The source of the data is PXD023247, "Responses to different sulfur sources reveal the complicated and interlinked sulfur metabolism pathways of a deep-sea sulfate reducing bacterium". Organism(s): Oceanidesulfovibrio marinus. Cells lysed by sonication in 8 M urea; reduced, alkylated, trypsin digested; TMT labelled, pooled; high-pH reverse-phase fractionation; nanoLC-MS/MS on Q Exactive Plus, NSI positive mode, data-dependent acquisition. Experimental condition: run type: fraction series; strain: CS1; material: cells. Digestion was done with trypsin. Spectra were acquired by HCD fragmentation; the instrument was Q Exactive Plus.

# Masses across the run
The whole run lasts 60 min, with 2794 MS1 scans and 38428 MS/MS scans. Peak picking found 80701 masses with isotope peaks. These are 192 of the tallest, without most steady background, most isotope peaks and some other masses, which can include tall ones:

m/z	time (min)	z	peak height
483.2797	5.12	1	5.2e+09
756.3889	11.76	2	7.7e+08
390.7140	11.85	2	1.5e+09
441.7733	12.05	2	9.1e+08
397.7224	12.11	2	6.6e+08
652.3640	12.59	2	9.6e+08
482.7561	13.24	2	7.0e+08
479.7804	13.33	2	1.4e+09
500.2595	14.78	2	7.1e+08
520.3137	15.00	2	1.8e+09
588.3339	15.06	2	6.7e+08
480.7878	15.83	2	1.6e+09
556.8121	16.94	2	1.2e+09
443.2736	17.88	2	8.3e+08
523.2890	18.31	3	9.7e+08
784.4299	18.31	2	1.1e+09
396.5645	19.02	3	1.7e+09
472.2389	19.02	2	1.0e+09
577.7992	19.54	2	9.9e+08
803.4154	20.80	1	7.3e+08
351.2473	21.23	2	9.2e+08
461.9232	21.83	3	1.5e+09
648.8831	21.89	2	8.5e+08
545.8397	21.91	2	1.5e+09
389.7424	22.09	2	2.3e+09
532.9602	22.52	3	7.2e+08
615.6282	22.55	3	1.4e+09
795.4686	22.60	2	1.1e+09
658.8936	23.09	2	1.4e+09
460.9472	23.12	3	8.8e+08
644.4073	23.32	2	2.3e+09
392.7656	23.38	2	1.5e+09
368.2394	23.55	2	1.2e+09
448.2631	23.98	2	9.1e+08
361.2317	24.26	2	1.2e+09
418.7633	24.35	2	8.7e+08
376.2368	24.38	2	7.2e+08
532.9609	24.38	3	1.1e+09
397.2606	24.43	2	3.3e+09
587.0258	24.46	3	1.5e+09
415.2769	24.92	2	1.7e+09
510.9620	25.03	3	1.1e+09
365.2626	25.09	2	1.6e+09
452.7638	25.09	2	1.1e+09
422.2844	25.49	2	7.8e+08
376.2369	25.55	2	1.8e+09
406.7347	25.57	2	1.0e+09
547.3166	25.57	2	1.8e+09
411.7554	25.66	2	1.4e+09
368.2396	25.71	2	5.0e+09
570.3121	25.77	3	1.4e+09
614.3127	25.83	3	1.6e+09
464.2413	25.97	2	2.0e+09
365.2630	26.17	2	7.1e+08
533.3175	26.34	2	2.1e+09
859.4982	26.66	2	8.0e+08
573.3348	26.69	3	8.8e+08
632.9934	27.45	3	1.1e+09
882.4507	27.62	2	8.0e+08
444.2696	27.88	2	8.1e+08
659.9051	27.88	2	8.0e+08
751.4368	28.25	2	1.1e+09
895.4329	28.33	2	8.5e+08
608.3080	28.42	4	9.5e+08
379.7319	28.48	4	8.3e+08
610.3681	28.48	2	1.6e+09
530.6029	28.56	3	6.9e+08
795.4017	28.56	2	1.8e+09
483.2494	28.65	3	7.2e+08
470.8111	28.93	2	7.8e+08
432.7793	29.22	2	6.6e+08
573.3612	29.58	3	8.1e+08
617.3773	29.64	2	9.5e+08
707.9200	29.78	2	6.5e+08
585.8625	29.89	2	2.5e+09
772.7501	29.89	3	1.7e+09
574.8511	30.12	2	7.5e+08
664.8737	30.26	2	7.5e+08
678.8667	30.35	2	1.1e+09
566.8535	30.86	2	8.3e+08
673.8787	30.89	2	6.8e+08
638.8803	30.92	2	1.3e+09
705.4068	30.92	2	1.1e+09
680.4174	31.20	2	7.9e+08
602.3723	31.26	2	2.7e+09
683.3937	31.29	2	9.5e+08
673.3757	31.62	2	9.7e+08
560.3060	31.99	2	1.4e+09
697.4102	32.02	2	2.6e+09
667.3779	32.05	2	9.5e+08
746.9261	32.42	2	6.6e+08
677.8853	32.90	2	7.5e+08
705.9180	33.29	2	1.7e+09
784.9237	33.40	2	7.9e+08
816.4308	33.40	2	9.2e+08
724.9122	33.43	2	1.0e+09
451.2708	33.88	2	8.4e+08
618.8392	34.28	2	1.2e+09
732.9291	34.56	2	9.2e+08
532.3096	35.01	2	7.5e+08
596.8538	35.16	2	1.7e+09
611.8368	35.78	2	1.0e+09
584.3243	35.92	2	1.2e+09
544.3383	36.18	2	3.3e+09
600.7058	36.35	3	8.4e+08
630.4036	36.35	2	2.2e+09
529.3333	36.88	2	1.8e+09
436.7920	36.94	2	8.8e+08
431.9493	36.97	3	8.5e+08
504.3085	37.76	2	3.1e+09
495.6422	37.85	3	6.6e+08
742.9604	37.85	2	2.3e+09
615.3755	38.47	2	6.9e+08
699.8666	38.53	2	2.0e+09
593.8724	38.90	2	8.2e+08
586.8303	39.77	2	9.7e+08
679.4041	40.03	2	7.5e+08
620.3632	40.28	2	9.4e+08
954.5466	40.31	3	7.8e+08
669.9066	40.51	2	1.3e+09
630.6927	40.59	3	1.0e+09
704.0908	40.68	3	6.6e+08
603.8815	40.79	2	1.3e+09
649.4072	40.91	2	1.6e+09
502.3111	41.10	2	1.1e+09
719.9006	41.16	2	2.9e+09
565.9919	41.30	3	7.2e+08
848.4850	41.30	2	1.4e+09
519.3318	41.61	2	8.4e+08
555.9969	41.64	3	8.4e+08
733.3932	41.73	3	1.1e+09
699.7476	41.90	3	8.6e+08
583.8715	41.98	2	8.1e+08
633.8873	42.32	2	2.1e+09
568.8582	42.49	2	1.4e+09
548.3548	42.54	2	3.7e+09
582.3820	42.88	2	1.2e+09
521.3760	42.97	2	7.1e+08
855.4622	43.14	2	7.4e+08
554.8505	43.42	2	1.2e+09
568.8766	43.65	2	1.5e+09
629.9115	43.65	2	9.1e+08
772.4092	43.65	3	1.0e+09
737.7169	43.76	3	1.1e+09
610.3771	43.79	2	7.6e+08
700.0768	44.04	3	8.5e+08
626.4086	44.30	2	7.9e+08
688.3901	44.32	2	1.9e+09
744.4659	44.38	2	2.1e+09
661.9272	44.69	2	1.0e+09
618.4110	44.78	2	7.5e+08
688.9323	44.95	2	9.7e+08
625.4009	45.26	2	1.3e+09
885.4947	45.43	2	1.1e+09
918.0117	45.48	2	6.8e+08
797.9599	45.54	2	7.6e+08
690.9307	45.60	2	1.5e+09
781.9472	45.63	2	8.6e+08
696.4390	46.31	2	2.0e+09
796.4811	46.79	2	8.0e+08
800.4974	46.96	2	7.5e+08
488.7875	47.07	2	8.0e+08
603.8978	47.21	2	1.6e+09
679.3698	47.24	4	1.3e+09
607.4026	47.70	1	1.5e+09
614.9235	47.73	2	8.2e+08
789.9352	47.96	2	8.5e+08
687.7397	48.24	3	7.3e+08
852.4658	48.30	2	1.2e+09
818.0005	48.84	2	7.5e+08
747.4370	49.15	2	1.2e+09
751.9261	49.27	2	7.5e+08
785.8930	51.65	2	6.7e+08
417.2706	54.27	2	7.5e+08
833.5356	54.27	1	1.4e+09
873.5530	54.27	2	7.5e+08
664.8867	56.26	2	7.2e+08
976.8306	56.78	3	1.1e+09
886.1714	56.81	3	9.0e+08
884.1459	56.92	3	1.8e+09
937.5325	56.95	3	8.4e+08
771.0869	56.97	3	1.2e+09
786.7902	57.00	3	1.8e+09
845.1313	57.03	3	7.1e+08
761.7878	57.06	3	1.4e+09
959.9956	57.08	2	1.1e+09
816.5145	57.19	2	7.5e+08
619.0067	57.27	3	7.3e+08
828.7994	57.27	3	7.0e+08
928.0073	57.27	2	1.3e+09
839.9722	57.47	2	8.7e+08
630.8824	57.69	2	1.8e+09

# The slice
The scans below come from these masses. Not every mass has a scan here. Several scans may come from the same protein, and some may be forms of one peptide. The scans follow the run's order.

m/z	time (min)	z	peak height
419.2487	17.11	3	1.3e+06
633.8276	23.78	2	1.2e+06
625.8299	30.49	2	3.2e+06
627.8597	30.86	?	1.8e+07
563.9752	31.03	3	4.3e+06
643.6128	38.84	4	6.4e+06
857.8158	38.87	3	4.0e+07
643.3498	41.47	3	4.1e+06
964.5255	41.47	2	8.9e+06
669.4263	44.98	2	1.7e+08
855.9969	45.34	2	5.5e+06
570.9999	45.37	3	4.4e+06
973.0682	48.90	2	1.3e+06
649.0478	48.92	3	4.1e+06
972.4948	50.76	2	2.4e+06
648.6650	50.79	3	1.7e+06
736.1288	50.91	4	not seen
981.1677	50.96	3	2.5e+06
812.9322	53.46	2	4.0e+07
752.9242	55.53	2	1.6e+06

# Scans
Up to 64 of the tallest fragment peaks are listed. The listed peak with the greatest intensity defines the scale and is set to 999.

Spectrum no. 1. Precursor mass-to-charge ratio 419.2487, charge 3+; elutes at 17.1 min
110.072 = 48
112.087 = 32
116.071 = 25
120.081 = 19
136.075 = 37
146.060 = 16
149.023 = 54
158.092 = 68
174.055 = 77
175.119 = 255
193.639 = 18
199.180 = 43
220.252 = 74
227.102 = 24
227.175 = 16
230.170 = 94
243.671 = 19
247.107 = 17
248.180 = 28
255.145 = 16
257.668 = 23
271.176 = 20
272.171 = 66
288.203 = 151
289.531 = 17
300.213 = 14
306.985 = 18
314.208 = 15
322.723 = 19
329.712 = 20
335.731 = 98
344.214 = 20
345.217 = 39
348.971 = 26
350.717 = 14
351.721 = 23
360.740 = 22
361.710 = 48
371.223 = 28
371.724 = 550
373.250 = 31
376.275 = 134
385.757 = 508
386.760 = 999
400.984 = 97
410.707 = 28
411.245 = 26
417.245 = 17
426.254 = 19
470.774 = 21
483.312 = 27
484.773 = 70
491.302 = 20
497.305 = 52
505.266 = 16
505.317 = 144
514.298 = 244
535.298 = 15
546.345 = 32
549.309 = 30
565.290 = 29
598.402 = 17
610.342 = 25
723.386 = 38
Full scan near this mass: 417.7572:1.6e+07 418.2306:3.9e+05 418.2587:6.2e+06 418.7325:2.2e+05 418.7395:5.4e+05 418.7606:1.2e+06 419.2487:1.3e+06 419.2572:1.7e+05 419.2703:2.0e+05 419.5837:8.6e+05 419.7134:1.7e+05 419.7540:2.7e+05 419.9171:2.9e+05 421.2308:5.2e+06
Proposed sequence: [+229.1629]-RQLDPELR 99%
Protein: ATP-dependent protease ATPase subunit HslU (hslU, A0ABX6NC41)
Labelled peaks:
- 175.119: y1
- 288.203: y2
- 417.245: y3
- 514.298: y4
- 193.639: b1^2+
- 257.668: b2^2+
- 314.208: b3^2+
- 371.724: b4^2+
- 484.773: b6^2+
- 158.092: y1-NH3
- 271.176: y2-NH3
- 497.305: b2-NH3
- 411.245: b5-H2O^2+
- 112.087: Imm-R-NH3
- 230.170: tag ion

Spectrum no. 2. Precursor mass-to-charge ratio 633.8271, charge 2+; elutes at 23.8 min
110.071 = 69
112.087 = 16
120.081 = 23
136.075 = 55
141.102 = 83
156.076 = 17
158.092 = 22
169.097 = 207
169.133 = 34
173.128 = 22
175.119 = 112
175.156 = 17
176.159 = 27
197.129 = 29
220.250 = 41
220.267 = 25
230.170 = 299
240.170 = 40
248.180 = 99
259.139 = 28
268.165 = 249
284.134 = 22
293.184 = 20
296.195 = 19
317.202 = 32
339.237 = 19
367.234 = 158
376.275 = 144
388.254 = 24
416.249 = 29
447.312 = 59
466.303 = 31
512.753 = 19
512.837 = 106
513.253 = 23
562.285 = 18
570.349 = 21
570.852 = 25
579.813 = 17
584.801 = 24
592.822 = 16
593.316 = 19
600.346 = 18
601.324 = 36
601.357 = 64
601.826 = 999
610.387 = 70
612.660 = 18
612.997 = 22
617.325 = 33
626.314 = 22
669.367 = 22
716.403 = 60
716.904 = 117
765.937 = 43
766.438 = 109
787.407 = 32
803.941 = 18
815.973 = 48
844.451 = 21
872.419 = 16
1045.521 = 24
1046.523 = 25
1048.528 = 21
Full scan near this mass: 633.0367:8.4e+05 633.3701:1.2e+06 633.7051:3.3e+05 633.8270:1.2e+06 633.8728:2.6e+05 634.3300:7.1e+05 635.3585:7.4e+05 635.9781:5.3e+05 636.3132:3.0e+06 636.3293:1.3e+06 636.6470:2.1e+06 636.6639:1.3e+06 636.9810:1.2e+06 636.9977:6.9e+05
Proposed sequence: [+229.1629]-WSNIGGM[+15.9949]TR 90%
Protein: Metallophosphoesterase (E8L03_10160, A0ABX6NGC9)
Labelled peaks:
- 175.119: y1
- 416.249: b1
- 617.325: b3
- 844.451: b6
- 158.092: y1-NH3
- 259.139: y2-NH3
- 787.407: y8-CH4SO
- 388.254: a1
- 601.826: precursor-CH4SO^2+
- 112.087: Imm-R-NH3
- 230.170: tag ion

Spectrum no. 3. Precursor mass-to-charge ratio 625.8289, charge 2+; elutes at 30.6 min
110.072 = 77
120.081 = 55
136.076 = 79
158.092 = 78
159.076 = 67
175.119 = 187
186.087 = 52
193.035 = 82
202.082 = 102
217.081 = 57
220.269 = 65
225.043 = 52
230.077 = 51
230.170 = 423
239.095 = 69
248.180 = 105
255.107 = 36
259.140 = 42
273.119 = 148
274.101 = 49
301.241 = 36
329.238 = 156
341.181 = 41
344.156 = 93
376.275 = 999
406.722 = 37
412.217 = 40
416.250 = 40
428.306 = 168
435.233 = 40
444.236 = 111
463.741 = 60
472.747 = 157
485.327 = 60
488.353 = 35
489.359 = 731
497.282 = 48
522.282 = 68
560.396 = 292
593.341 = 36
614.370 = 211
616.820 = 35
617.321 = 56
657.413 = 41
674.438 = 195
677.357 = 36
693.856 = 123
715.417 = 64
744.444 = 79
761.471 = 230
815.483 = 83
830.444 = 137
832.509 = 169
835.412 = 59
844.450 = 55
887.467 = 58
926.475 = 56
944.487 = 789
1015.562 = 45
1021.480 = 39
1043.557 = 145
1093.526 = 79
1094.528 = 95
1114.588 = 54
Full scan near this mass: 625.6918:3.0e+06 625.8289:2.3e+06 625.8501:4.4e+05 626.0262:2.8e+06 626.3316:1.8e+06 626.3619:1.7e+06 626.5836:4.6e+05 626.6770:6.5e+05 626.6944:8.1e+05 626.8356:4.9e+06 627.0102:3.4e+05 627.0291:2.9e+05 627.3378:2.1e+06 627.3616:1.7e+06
Compared with scan 2, this peptide measures about 16.00 Da lighter. Shared peaks include that scan's b1, b3, b6 and y1.
Proposed sequence: [+229.1629]-WSNIGGMTR 90%
Protein: Metallophosphoesterase (E8L03_10160, A0ABX6NGC9)
Labelled peaks:
- 175.119: y1
- 835.412: y8
- 416.250: b1
- 617.321: b3
- 844.450: b6
- 158.092: y1-NH3
- 259.140: y2-NH3
- 616.820: precursor-H2O^2+
- 230.170: tag ion

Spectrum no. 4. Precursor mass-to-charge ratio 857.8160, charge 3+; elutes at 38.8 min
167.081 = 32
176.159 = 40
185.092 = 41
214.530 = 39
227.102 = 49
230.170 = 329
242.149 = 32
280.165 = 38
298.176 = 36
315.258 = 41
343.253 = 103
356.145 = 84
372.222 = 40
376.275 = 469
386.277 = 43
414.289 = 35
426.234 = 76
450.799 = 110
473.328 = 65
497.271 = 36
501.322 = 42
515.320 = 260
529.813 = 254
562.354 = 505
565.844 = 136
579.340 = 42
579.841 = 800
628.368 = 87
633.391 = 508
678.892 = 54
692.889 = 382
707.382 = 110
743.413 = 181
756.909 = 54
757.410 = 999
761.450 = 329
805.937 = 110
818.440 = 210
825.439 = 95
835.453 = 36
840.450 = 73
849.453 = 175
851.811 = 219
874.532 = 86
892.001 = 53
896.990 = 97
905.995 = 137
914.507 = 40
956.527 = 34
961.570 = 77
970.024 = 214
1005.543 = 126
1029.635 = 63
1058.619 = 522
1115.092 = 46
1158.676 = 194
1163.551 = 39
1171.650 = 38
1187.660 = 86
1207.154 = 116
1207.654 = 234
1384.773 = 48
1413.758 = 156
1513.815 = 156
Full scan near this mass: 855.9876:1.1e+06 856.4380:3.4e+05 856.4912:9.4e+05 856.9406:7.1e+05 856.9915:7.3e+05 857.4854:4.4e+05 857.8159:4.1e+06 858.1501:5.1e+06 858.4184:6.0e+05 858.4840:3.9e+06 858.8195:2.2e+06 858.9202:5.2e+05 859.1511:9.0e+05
Proposed sequence: [+229.1629]-LAK[+229.1629]EEEPEEPSLQAWK[+229.1629] 99%
Protein: ATP-dependent protease ATPase subunit HslU (hslU, A0ABX6NC41)
Labelled peaks:
- 376.275: y1
- 562.354: y2
- 633.391: y3
- 761.450: y4
- 874.532: y5
- 961.570: y6
- 1058.619: y7
- 529.813: y7^2+
- 1187.660: y8
- 1413.758: y10
- 707.382: y10^2+
- 1115.092: y15^2+
- 343.253: b1
- 414.289: b2
- 386.277: b3^2+
- 450.799: b4^2+
- 1029.635: b5
- 515.320: b5^2+
- 1158.676: b6
- 579.841: b6^2+
- 628.368: b7^2+
- 1384.773: b8
- 692.889: b8^2+
- 1513.815: b9
- 757.410: b9^2+
- 805.937: b10^2+
- 849.453: b11^2+
- 905.995: b12^2+
- 970.024: b13^2+
- 1005.543: b14^2+
- 840.450: b11-H2O^2+
- 896.990: b12-H2O^2+
- 315.258: a1
- 851.811: precursor-H2O^3+
- 167.081: int PS-H2O
- 185.092: int PS
- 227.102: int EP
- 242.149: int LQ
- 280.165: int PSL-H2O
- 298.176: int PSL
- 356.145: int EEP
- 426.234: int PSLQ
- 497.271: int PSLQA
- 230.170: tag ion

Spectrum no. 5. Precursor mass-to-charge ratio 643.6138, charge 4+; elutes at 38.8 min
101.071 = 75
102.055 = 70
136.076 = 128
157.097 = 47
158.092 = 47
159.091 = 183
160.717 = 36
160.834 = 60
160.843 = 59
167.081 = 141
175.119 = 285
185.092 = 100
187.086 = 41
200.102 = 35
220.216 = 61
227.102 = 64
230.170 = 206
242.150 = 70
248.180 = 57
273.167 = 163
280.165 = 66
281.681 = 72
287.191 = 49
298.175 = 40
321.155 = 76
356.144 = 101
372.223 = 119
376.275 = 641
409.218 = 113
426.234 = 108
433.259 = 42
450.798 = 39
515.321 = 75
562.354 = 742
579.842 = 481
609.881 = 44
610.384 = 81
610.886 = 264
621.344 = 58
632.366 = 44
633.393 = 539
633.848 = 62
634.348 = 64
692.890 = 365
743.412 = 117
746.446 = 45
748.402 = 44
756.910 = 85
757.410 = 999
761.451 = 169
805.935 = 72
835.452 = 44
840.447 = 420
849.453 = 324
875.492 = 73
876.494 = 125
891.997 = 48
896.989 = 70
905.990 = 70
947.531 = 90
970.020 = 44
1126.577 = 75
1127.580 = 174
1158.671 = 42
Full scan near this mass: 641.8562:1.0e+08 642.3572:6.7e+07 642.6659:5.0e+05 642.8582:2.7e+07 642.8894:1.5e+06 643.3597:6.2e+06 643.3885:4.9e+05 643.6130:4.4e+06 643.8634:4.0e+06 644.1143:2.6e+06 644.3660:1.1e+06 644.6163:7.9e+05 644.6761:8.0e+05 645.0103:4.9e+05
The same neutral mass as scan 4, at another charge and at about the same time. Recurring here: scan 4's b10^2+, b11^2+, b12^2+, b13^2+, y1, y2, y3 and y4.
Proposed sequence: [+229.1629]-LAK[+229.1629]EEEPEEPSLQAWK[+229.1629] 99%
Protein: ATP-dependent protease ATPase subunit HslU (hslU, A0ABX6NC41)
Labelled peaks:
- 376.275: y1
- 562.354: y2
- 281.681: y2^2+
- 633.393: y3
- 761.451: y4
- 450.798: b4^2+
- 515.321: b5^2+
- 1158.671: b6
- 579.842: b6^2+
- 692.890: b8^2+
- 757.410: b9^2+
- 805.935: b10^2+
- 849.453: b11^2+
- 905.990: b12^2+
- 970.020: b13^2+
- 273.167: y2-NH3^2+
- 748.402: b9-H2O^2+
- 840.447: b11-H2O^2+
- 896.989: b12-H2O^2+
- 157.097: int PS-CO
- 167.081: int PS-H2O
- 185.092: int PS
- 200.102: int QA
- 227.102: int EP
- 242.150: int LQ
- 280.165: int PSL-H2O
- 298.175: int PSL
- 356.144: int EEP
- 426.234: int PSLQ
- 101.071: Imm-Q
- 102.055: Imm-E
- 159.091: Imm-W
- 230.170: tag ion

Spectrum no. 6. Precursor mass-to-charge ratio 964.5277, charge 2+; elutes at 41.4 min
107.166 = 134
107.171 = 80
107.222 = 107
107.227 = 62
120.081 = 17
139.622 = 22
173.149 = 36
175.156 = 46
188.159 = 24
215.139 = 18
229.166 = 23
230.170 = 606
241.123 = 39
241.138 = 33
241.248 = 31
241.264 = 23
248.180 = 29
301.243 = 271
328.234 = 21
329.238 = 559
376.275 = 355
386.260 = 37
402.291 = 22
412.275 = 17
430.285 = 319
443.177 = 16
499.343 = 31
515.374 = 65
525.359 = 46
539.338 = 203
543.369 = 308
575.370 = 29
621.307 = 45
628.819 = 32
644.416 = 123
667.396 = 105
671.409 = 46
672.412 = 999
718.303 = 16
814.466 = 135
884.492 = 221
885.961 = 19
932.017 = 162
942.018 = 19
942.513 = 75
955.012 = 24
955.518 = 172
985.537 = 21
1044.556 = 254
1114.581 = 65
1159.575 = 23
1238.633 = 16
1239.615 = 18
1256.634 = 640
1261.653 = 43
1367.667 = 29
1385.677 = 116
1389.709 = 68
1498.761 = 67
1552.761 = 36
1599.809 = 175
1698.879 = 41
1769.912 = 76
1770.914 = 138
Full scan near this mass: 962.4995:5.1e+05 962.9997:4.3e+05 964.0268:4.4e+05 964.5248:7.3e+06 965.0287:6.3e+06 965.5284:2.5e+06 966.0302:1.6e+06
Proposed sequence: [+229.1629]-VTLEPDTEFQYK[+229.1629] 99%
Protein: dTDP-4-dehydrorhamnose 3,5-epimerase (rfbC, A0A6P1ZQ69)
Labelled peaks:
- 376.275: y1
- 539.338: y2
- 667.396: y3
- 814.466: y4
- 1044.556: y6
- 1159.575: y7
- 1256.634: y8
- 628.819: y8^2+
- 1385.677: y9
- 1498.761: y10
- 1599.809: y11
- 329.238: b1
- 430.285: b2
- 543.369: b3
- 672.412: b4
- 884.492: b6
- 985.537: b7
- 1114.581: b8
- 1261.653: b9
- 1389.709: b10
- 1552.761: b11
- 1238.633: y8-H2O
- 1239.615: y8-NH3
- 1367.667: y9-H2O
- 412.275: b2-H2O
- 525.359: b3-H2O
- 301.243: a1
- 402.291: a2
- 515.374: a3
- 644.416: a4
- 955.518: precursor-H2O^2+
- 215.139: int TL
- 443.177: int EPDT
- 718.303: int PDTEFQ
- 120.081: Imm-F
- 230.170: tag ion

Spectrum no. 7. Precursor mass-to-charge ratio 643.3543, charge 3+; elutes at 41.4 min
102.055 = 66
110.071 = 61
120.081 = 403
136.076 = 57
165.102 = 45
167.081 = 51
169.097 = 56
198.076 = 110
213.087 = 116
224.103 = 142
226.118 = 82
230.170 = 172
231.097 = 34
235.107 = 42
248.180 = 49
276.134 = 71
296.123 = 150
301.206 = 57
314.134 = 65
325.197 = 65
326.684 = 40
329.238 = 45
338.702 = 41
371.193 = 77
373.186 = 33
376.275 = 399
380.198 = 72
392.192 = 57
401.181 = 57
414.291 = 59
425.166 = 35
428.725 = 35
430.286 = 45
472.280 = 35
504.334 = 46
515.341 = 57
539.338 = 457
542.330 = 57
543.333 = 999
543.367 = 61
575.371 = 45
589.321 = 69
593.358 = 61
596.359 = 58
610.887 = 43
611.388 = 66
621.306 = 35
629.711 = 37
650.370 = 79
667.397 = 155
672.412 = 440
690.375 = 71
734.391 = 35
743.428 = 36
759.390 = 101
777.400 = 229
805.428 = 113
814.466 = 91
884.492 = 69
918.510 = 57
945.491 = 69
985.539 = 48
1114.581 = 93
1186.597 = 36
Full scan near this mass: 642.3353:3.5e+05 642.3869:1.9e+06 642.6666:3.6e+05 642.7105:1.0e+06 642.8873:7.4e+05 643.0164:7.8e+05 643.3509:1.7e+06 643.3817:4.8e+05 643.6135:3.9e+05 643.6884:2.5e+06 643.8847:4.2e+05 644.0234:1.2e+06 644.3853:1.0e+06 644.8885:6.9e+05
Same neutral mass as scan 6, at another charge and at about the same time. The peaks in common include scan 6's b4, b6, b7, b8, y1, y2, y3 and y4.
Proposed sequence: [+229.1629]-VTLEPDTEFQYK[+229.1629] 99%
Protein: dTDP-4-dehydrorhamnose 3,5-epimerase (rfbC, A0A6P1ZQ69)
Labelled peaks:
- 376.275: y1
- 539.338: y2
- 667.397: y3
- 814.466: y4
- 329.238: b1
- 430.286: b2
- 543.367: b3
- 672.412: b4
- 884.492: b6
- 985.539: b7
- 1114.581: b8
- 650.370: y3-NH3
- 296.123: int PDT-H2O
- 314.134: int PDT
- 102.055: Imm-E
- 120.081: Imm-F
- 136.076: Imm-Y
- 230.170: tag ion

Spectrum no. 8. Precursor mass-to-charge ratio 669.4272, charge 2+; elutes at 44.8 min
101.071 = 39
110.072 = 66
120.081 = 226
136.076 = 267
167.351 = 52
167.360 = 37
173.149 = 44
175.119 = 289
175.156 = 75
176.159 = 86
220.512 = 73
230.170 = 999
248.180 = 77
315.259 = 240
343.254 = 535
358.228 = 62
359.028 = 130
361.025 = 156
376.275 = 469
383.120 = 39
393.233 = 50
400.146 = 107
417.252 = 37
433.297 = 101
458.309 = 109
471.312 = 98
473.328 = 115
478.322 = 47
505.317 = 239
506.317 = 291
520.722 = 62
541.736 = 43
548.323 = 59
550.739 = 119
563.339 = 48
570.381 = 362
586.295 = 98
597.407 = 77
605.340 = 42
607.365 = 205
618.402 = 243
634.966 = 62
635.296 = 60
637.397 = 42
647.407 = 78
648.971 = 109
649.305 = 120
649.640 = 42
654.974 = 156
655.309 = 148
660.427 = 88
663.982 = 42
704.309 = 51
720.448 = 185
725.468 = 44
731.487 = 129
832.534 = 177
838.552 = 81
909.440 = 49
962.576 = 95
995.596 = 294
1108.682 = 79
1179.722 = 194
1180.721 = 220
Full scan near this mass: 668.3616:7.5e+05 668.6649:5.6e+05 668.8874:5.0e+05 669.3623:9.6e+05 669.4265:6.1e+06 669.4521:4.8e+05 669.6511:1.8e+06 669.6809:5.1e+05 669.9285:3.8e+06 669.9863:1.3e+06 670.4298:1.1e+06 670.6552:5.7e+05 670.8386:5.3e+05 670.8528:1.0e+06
Proposed sequence: [+229.1629]-LYTIIEK[+229.1629] 99%
Protein: ATP-dependent protease ATPase subunit HslU (hslU, A0ABX6NC41)
Labelled peaks:
- 376.275: y1
- 505.317: y2
- 618.402: y3
- 731.487: y4
- 832.534: y5
- 995.596: y6
- 343.254: b1
- 506.317: b2
- 607.365: b3
- 720.448: b4
- 962.576: b6
- 315.259: a1
- 478.322: a2
- 136.076: Imm-Y
- 230.170: tag ion

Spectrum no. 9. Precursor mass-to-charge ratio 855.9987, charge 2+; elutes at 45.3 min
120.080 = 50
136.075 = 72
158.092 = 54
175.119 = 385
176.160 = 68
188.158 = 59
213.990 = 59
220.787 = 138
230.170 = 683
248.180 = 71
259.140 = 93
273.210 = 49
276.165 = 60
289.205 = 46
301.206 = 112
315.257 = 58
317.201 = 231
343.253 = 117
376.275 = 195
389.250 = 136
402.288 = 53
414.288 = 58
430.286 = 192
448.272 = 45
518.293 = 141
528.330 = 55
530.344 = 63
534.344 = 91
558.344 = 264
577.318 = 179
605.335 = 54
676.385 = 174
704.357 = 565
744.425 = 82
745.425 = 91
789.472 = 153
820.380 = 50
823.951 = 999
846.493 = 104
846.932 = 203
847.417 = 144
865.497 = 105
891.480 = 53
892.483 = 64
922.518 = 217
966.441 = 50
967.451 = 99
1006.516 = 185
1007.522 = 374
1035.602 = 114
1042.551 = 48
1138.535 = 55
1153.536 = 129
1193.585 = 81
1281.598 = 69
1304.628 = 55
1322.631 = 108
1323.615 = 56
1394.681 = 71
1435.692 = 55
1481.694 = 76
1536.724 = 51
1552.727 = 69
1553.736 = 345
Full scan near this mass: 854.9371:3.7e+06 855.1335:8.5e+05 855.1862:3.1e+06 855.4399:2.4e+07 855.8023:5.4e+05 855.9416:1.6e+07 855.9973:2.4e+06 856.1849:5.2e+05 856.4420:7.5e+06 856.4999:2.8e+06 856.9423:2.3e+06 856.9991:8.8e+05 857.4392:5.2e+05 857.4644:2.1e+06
Proposed sequence: [+229.1629]-AFEVLGPYAGTK[+229.1629] 99%
Protein: Metallophosphoesterase (E8L03_10160, A0ABX6NGC9)
Labelled peaks:
- 376.275: y1
- 534.344: y3
- 865.497: y6
- 922.518: y7
- 1035.602: y8
- 301.206: b1
- 448.272: b2
- 577.318: b3
- 676.385: b4
- 789.472: b5
- 846.493: b6
- 273.210: a1
- 120.080: Imm-F
- 136.075: Imm-Y
- 230.170: tag ion
Likely interfering peptide: [+229.1629]-SLQWFDGEELTR (2+), giving y1 175.119, y2 276.165, y3 389.250, b2 430.286, y4 518.293, b3 558.344, y6 704.357, b4 744.425, b6 1006.516

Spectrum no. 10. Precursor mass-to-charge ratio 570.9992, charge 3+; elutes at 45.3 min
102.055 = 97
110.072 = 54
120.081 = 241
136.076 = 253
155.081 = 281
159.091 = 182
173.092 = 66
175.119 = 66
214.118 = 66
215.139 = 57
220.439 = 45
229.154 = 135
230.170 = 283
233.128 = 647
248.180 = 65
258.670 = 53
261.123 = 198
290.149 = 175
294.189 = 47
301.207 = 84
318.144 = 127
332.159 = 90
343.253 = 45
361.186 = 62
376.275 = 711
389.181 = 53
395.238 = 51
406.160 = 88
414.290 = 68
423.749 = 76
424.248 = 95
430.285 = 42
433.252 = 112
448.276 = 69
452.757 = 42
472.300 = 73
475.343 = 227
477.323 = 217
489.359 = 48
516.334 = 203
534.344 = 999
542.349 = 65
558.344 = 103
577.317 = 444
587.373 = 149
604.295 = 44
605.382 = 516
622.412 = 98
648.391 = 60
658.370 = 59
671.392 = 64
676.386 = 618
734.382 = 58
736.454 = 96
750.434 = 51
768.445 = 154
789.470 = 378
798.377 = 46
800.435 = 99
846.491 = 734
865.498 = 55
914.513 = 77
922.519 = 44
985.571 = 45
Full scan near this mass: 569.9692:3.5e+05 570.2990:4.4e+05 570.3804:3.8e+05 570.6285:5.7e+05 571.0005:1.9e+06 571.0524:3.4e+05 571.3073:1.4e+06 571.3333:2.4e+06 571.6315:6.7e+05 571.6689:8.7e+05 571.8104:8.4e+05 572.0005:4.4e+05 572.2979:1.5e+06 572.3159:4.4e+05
The same neutral mass as scan 9, at another charge and at about the same time. The peaks in common include that scan's b3, b4, b5, b6, y1, y3, y6 and y7.
Proposed sequence: [+229.1629]-AFEVLGPYAGTK[+229.1629] 99%
Protein: Metallophosphoesterase (E8L03_10160, A0ABX6NGC9)
Labelled peaks:
- 376.275: y1
- 477.323: y2
- 534.344: y3
- 605.382: y4
- 768.445: y5
- 865.498: y6
- 433.252: y6^2+
- 922.519: y7
- 301.207: b1
- 448.276: b2
- 577.317: b3
- 676.386: b4
- 789.470: b5
- 846.491: b6
- 516.334: y3-H2O
- 258.670: y3-H2O^2+
- 587.373: y4-H2O
- 294.189: y4-H2O^2+
- 750.434: y5-H2O
- 424.248: y6-H2O^2+
- 452.757: y7-H2O^2+
- 658.370: b4-H2O
- 648.391: a4
- 155.081: int GP
- 233.128: int PY-CO
- 261.123: int PY
- 318.144: int GPY
- 332.159: int PYA
- 389.181: int GPYA
- 102.055: Imm-E
- 120.081: Imm-F
- 136.076: Imm-Y
- 230.170: tag ion

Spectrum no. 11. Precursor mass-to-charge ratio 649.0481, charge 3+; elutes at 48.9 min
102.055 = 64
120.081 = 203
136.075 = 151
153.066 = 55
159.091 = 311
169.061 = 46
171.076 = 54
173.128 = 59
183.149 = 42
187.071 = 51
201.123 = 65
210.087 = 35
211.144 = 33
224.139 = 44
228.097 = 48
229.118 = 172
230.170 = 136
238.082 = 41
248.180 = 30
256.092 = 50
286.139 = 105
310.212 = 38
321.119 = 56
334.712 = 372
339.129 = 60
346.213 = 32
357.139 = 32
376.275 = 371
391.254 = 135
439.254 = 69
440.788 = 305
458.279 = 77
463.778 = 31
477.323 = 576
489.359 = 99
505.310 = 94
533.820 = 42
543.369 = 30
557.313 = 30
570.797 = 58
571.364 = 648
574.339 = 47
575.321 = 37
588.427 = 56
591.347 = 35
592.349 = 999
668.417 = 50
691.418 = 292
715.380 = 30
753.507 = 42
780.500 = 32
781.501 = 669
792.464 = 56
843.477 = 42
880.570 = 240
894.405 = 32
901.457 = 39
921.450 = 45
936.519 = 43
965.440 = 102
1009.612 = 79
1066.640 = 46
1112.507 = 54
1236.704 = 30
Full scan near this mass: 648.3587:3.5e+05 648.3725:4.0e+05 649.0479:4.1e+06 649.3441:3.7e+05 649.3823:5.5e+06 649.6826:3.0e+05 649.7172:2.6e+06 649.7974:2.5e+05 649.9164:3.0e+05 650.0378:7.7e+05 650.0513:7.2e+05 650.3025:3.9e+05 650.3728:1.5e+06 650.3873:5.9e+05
Proposed sequence: [+229.1629]-DLLPIVEGSTVN[+0.9840]TK[+229.1629] 99%
Protein: ATP-dependent protease ATPase subunit HslU (hslU, A0ABX6NC41)
Labelled peaks:
- 376.275: y1
- 477.323: y2
- 592.349: y3
- 691.418: y4
- 346.213: y4^2+
- 792.464: y5
- 936.519: y7
- 458.279: b2
- 571.364: b3
- 668.417: b4
- 781.501: b5
- 880.570: b6
- 1009.612: b7
- 1066.640: b8
- 574.339: y3-H2O
- 575.321: y3-NH3
- 1236.704: b10-H2O
- 543.369: a3
- 753.507: a5
- 169.061: int EG-H2O
- 173.128: int TV-CO
- 183.149: int LP-CO
- 187.071: int EG
- 201.123: int TV
- 211.144: int LP
- 229.118: int VE
- 286.139: int VEG
- 310.212: int PIV
- 439.254: int PIVE
- 102.055: Imm-E
- 230.170: tag ion

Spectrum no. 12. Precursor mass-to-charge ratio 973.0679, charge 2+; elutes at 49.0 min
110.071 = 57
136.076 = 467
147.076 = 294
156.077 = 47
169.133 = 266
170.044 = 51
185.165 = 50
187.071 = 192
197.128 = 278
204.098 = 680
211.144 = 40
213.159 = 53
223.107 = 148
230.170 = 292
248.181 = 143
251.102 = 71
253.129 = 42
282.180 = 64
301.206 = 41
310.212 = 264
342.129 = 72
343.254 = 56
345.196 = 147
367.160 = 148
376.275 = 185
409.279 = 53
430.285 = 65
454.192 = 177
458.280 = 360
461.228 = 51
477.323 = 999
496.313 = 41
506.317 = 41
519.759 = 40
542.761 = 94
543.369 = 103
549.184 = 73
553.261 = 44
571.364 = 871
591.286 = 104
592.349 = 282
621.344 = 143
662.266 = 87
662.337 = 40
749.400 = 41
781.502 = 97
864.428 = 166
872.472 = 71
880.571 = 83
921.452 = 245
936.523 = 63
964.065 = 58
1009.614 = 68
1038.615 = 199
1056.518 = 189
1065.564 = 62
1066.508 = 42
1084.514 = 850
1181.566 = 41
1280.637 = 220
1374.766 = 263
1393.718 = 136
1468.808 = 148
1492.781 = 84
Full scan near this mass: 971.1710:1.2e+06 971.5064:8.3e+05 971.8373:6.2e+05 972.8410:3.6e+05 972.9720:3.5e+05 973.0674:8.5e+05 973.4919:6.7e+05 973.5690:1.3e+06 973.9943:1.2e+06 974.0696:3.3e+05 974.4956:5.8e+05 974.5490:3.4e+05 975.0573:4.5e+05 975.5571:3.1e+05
The same neutral mass as scan 11, in a different charge state and at about the same time. Recurring here: scan 11's b3, b5, b6, b7, y1, y2, y3 and y7.
Proposed sequence: [+229.1629]-DLLPIVEGSTVN[+0.9840]TK[+229.1629] 99%
Protein: ATP-dependent protease ATPase subunit HslU (hslU, A0ABX6NC41)
Labelled peaks:
- 376.275: y1
- 477.323: y2
- 592.349: y3
- 936.523: y7
- 1065.564: y8
- 1374.766: y11
- 345.196: b1
- 458.280: b2
- 571.364: b3
- 781.502: b5
- 880.571: b6
- 1009.614: b7
- 1468.808: b12
- 430.285: a2
- 543.369: a3
- 964.065: precursor-H2O^2+
- 310.212: int PIV
- 230.170: tag ion

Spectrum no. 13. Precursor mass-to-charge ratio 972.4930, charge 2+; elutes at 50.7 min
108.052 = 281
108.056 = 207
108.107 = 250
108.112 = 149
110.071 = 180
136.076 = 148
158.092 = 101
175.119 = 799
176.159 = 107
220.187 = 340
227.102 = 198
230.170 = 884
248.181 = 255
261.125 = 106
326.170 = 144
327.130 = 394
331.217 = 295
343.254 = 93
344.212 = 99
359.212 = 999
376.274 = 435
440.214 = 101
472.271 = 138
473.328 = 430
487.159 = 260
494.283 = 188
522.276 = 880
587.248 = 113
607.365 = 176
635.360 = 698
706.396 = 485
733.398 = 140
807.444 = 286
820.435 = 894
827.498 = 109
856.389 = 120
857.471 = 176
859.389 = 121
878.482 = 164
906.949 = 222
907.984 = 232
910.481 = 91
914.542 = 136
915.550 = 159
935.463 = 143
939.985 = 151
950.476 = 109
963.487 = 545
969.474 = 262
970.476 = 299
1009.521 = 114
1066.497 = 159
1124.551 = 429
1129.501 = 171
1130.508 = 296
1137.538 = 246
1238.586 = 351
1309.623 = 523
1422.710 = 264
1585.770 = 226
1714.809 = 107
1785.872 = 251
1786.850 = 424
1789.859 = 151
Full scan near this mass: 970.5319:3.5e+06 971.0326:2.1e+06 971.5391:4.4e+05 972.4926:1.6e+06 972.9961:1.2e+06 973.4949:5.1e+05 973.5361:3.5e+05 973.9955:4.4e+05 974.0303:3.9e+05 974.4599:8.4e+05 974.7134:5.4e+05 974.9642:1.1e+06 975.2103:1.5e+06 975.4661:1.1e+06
Proposed sequence: [+229.1629]-EYIATAMDSSMNLLR 99%
Protein: Sensory/regulatory protein RpfC (DQK91_00505, A0A6P1ZLR0)
Labelled peaks:
- 175.119: y1
- 733.398: y6
- 820.435: y7
- 935.463: y8
- 1066.497: y9
- 1137.538: y10
- 1238.586: y11
- 1309.623: y12
- 1422.710: y13
- 1585.770: y14
- 359.212: b1
- 522.276: b2
- 635.360: b3
- 706.396: b4
- 807.444: b5
- 878.482: b6
- 1009.521: b7
- 1124.551: b8
- 158.092: y1-NH3
- 331.217: a1
- 494.283: a2
- 607.365: a3
- 963.487: precursor-H2O^2+
- 136.076: Imm-Y
- 230.170: tag ion

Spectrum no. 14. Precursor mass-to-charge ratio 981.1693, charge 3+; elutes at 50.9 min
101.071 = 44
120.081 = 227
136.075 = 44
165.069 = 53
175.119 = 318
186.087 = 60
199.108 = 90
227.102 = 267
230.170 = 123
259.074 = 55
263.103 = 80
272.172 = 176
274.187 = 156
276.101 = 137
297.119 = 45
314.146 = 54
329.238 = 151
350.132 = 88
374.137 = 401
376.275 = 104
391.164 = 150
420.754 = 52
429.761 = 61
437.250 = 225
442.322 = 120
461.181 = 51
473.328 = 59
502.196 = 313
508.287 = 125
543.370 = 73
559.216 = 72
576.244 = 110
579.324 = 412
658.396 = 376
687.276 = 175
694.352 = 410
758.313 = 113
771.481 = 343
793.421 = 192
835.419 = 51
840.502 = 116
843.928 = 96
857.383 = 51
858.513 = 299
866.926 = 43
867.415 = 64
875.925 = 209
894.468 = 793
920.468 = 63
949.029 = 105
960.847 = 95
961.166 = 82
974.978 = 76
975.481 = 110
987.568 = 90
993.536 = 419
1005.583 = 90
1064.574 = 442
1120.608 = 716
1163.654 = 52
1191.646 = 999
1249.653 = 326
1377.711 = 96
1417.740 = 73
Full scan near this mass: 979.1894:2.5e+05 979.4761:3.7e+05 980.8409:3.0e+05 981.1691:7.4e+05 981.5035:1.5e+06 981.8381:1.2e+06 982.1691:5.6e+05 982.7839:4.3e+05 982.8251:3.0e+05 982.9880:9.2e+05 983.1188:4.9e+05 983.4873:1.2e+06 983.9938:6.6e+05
Proposed sequence: [+229.1629]-VLTDLSFDAPEM[+15.9949]QGQAVTVDAAYVR 99%
Protein: ATP-dependent protease ATPase subunit HslU (hslU, A0ABX6NC41)
Labelled peaks:
- 175.119: y1
- 274.187: y2
- 437.250: y3
- 508.287: y4
- 579.324: y5
- 694.352: y6
- 793.421: y7
- 894.468: y8
- 993.536: y9
- 1064.574: y10
- 1249.653: y12
- 1377.711: y13
- 875.925: y16^2+
- 329.238: b1
- 442.322: b2
- 543.370: b3
- 658.396: b4
- 771.481: b5
- 858.513: b6
- 1005.583: b7
- 1120.608: b8
- 1191.646: b9
- 1417.740: b11
- 843.928: y16-CH4SO^2+
- 866.926: y16-H2O^2+
- 867.415: y16-NH3^2+
- 840.502: b6-H2O
- 987.568: b7-H2O
- 1163.654: a9
- 975.481: precursor-NH3^3+
- 186.087: int QG
- 199.108: int PE-CO
- 227.102: int PE
- 263.103: int FD
- 276.101: int M[+15.9949]Q
- 314.146: int QGQ
- 350.132: int SFD
- 374.137: int PEM[+15.9949]
- 461.181: int M[+15.9949]QGQ
- 502.196: int PEM[+15.9949]Q
- 559.216: int PEM[+15.9949]QG
- 687.276: int PEM[+15.9949]QGQ
- 101.071: Imm-Q
- 120.081: Imm-F
- 136.075: Imm-Y
- 230.170: tag ion

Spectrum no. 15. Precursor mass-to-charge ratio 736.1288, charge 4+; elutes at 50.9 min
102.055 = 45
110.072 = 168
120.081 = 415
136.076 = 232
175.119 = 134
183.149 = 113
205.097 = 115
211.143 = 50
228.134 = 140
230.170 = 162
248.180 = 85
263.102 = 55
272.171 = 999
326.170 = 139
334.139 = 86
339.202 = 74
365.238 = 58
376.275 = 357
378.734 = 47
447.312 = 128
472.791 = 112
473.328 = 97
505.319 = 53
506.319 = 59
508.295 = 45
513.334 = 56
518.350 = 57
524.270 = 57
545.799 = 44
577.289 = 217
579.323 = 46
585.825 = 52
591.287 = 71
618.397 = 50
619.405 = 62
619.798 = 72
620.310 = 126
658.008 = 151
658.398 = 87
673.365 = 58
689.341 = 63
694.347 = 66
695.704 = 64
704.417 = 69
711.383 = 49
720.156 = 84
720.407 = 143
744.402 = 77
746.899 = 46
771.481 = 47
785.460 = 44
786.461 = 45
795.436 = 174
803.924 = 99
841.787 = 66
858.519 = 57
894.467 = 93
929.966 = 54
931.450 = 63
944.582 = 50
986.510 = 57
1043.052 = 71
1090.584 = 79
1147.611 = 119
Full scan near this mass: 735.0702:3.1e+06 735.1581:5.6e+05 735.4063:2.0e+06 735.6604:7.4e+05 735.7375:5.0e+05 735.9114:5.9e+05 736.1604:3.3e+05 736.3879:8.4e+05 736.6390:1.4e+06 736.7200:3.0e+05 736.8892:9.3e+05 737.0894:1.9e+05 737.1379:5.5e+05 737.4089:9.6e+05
Same neutral mass as scan 14, in a different charge state and at about the same time. Recurring here: that scan's b4, b5, b6, y1, y4, y5, y6 and y8.
Proposed sequence: [+229.1629]-VLTDLSFDAPEM[+15.9949]QGQAVTVDAAYVR 90%
Protein: ATP-dependent protease ATPase subunit HslU (hslU, A0ABX6NC41)
Labelled peaks:
- 175.119: y1
- 508.295: y4
- 579.323: y5
- 694.347: y6
- 894.467: y8
- 658.398: b4
- 771.481: b5
- 858.519: b6
- 524.270: y10-NH3^2+
- 102.055: Imm-E
- 120.081: Imm-F
- 136.076: Imm-Y
- 230.170: tag ion

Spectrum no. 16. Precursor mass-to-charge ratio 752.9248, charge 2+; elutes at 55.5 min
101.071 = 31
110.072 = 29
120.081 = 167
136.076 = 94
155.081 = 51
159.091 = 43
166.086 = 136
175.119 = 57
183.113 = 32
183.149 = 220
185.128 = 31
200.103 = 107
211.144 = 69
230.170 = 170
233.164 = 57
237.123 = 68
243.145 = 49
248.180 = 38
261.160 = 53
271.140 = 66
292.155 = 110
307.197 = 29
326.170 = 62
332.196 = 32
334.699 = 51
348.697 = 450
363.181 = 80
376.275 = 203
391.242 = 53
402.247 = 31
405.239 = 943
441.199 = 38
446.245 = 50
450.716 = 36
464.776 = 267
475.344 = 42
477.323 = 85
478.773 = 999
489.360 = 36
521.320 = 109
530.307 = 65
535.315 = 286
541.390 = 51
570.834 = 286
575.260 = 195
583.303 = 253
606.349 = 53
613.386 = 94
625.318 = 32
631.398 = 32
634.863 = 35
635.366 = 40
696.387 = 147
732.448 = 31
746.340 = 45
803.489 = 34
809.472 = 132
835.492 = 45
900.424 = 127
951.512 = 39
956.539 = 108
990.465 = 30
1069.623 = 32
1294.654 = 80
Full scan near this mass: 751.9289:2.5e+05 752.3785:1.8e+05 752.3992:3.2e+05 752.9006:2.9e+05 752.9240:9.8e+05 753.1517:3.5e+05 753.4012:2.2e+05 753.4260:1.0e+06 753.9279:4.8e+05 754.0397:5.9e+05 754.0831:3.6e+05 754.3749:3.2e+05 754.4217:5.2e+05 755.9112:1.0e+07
Proposed sequence: [+229.1629]-TDHILFIAAGAF 99%
Protein: ATP-dependent protease ATPase subunit HslU (hslU, A0ABX6NC41)
Labelled peaks:
- 166.086: y1
- 237.123: y2
- 530.307: y10^2+
- 446.245: b2
- 583.303: b3
- 696.387: b4
- 809.472: b5
- 956.539: b6
- 478.773: b6^2+
- 1069.623: b7
- 535.315: b7^2+
- 570.834: b8^2+
- 606.349: b9^2+
- 634.863: b10^2+
- 200.103: int AAG
- 271.140: int AAGA
- 332.196: int FIA
- 110.072: Imm-H
- 120.081: Imm-F
- 230.170: tag ion
- 635.366: b10^2+ isotope

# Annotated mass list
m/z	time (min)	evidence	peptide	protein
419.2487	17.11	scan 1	[+229.1629]-RQLDPELR	hslU
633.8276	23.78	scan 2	[+229.1629]-WSNIGGM[+15.9949]TR	Metallophosphoesterase (A0ABX6NGC9)
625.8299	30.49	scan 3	[+229.1629]-WSNIGGMTR	Metallophosphoesterase (A0ABX6NGC9)
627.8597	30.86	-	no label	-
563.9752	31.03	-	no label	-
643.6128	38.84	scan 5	[+229.1629]-LAK[+229.1629]EEEPEEPSLQAWK[+229.1629]	hslU
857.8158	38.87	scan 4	[+229.1629]-LAK[+229.1629]EEEPEEPSLQAWK[+229.1629]	hslU
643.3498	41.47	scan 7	[+229.1629]-VTLEPDTEFQYK[+229.1629]	rfbC
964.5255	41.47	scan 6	[+229.1629]-VTLEPDTEFQYK[+229.1629]	rfbC
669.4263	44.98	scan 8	[+229.1629]-LYTIIEK[+229.1629]	hslU
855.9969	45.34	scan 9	[+229.1629]-AFEVLGPYAGTK[+229.1629]	Metallophosphoesterase (A0ABX6NGC9)
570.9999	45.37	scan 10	[+229.1629]-AFEVLGPYAGTK[+229.1629]	Metallophosphoesterase (A0ABX6NGC9)
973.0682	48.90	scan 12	[+229.1629]-DLLPIVEGSTVN[+0.9840]TK[+229.1629]	hslU
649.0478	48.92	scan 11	[+229.1629]-DLLPIVEGSTVN[+0.9840]TK[+229.1629]	hslU
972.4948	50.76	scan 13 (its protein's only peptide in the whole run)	[+229.1629]-EYIATAMDSSMNLLR	Sensory/regulatory protein RpfC (A0A6P1ZLR0) (rests on one peptide)
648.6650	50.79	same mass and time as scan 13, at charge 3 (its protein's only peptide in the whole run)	[+229.1629]-EYIATAMDSSMNLLR	Sensory/regulatory protein RpfC (A0A6P1ZLR0) (rests on one peptide)
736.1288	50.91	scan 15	[+229.1629]-VLTDLSFDAPEM[+15.9949]QGQAVTVDAAYVR	hslU
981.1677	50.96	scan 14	[+229.1629]-VLTDLSFDAPEM[+15.9949]QGQAVTVDAAYVR	hslU
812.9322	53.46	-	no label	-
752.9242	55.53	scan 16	[+229.1629]-TDHILFIAAGAF	hslU

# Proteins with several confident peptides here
- Scans 1, 4, 5, 8, 11, 12, 14, 15 and 16: 6 peptides of ATP-dependent protease ATPase subunit HslU (hslU, A0ABX6NC41). These scans cover residues 40-47, 144-159, 316-329, 335-346 and 431-462 of its 479 residues.
- Scans 2, 3, 9 and 10: 2 peptides of Metallophosphoesterase (E8L03_10160, A0ABX6NGC9). These scans cover residues 76-87 and 212-220 of its 265 residues.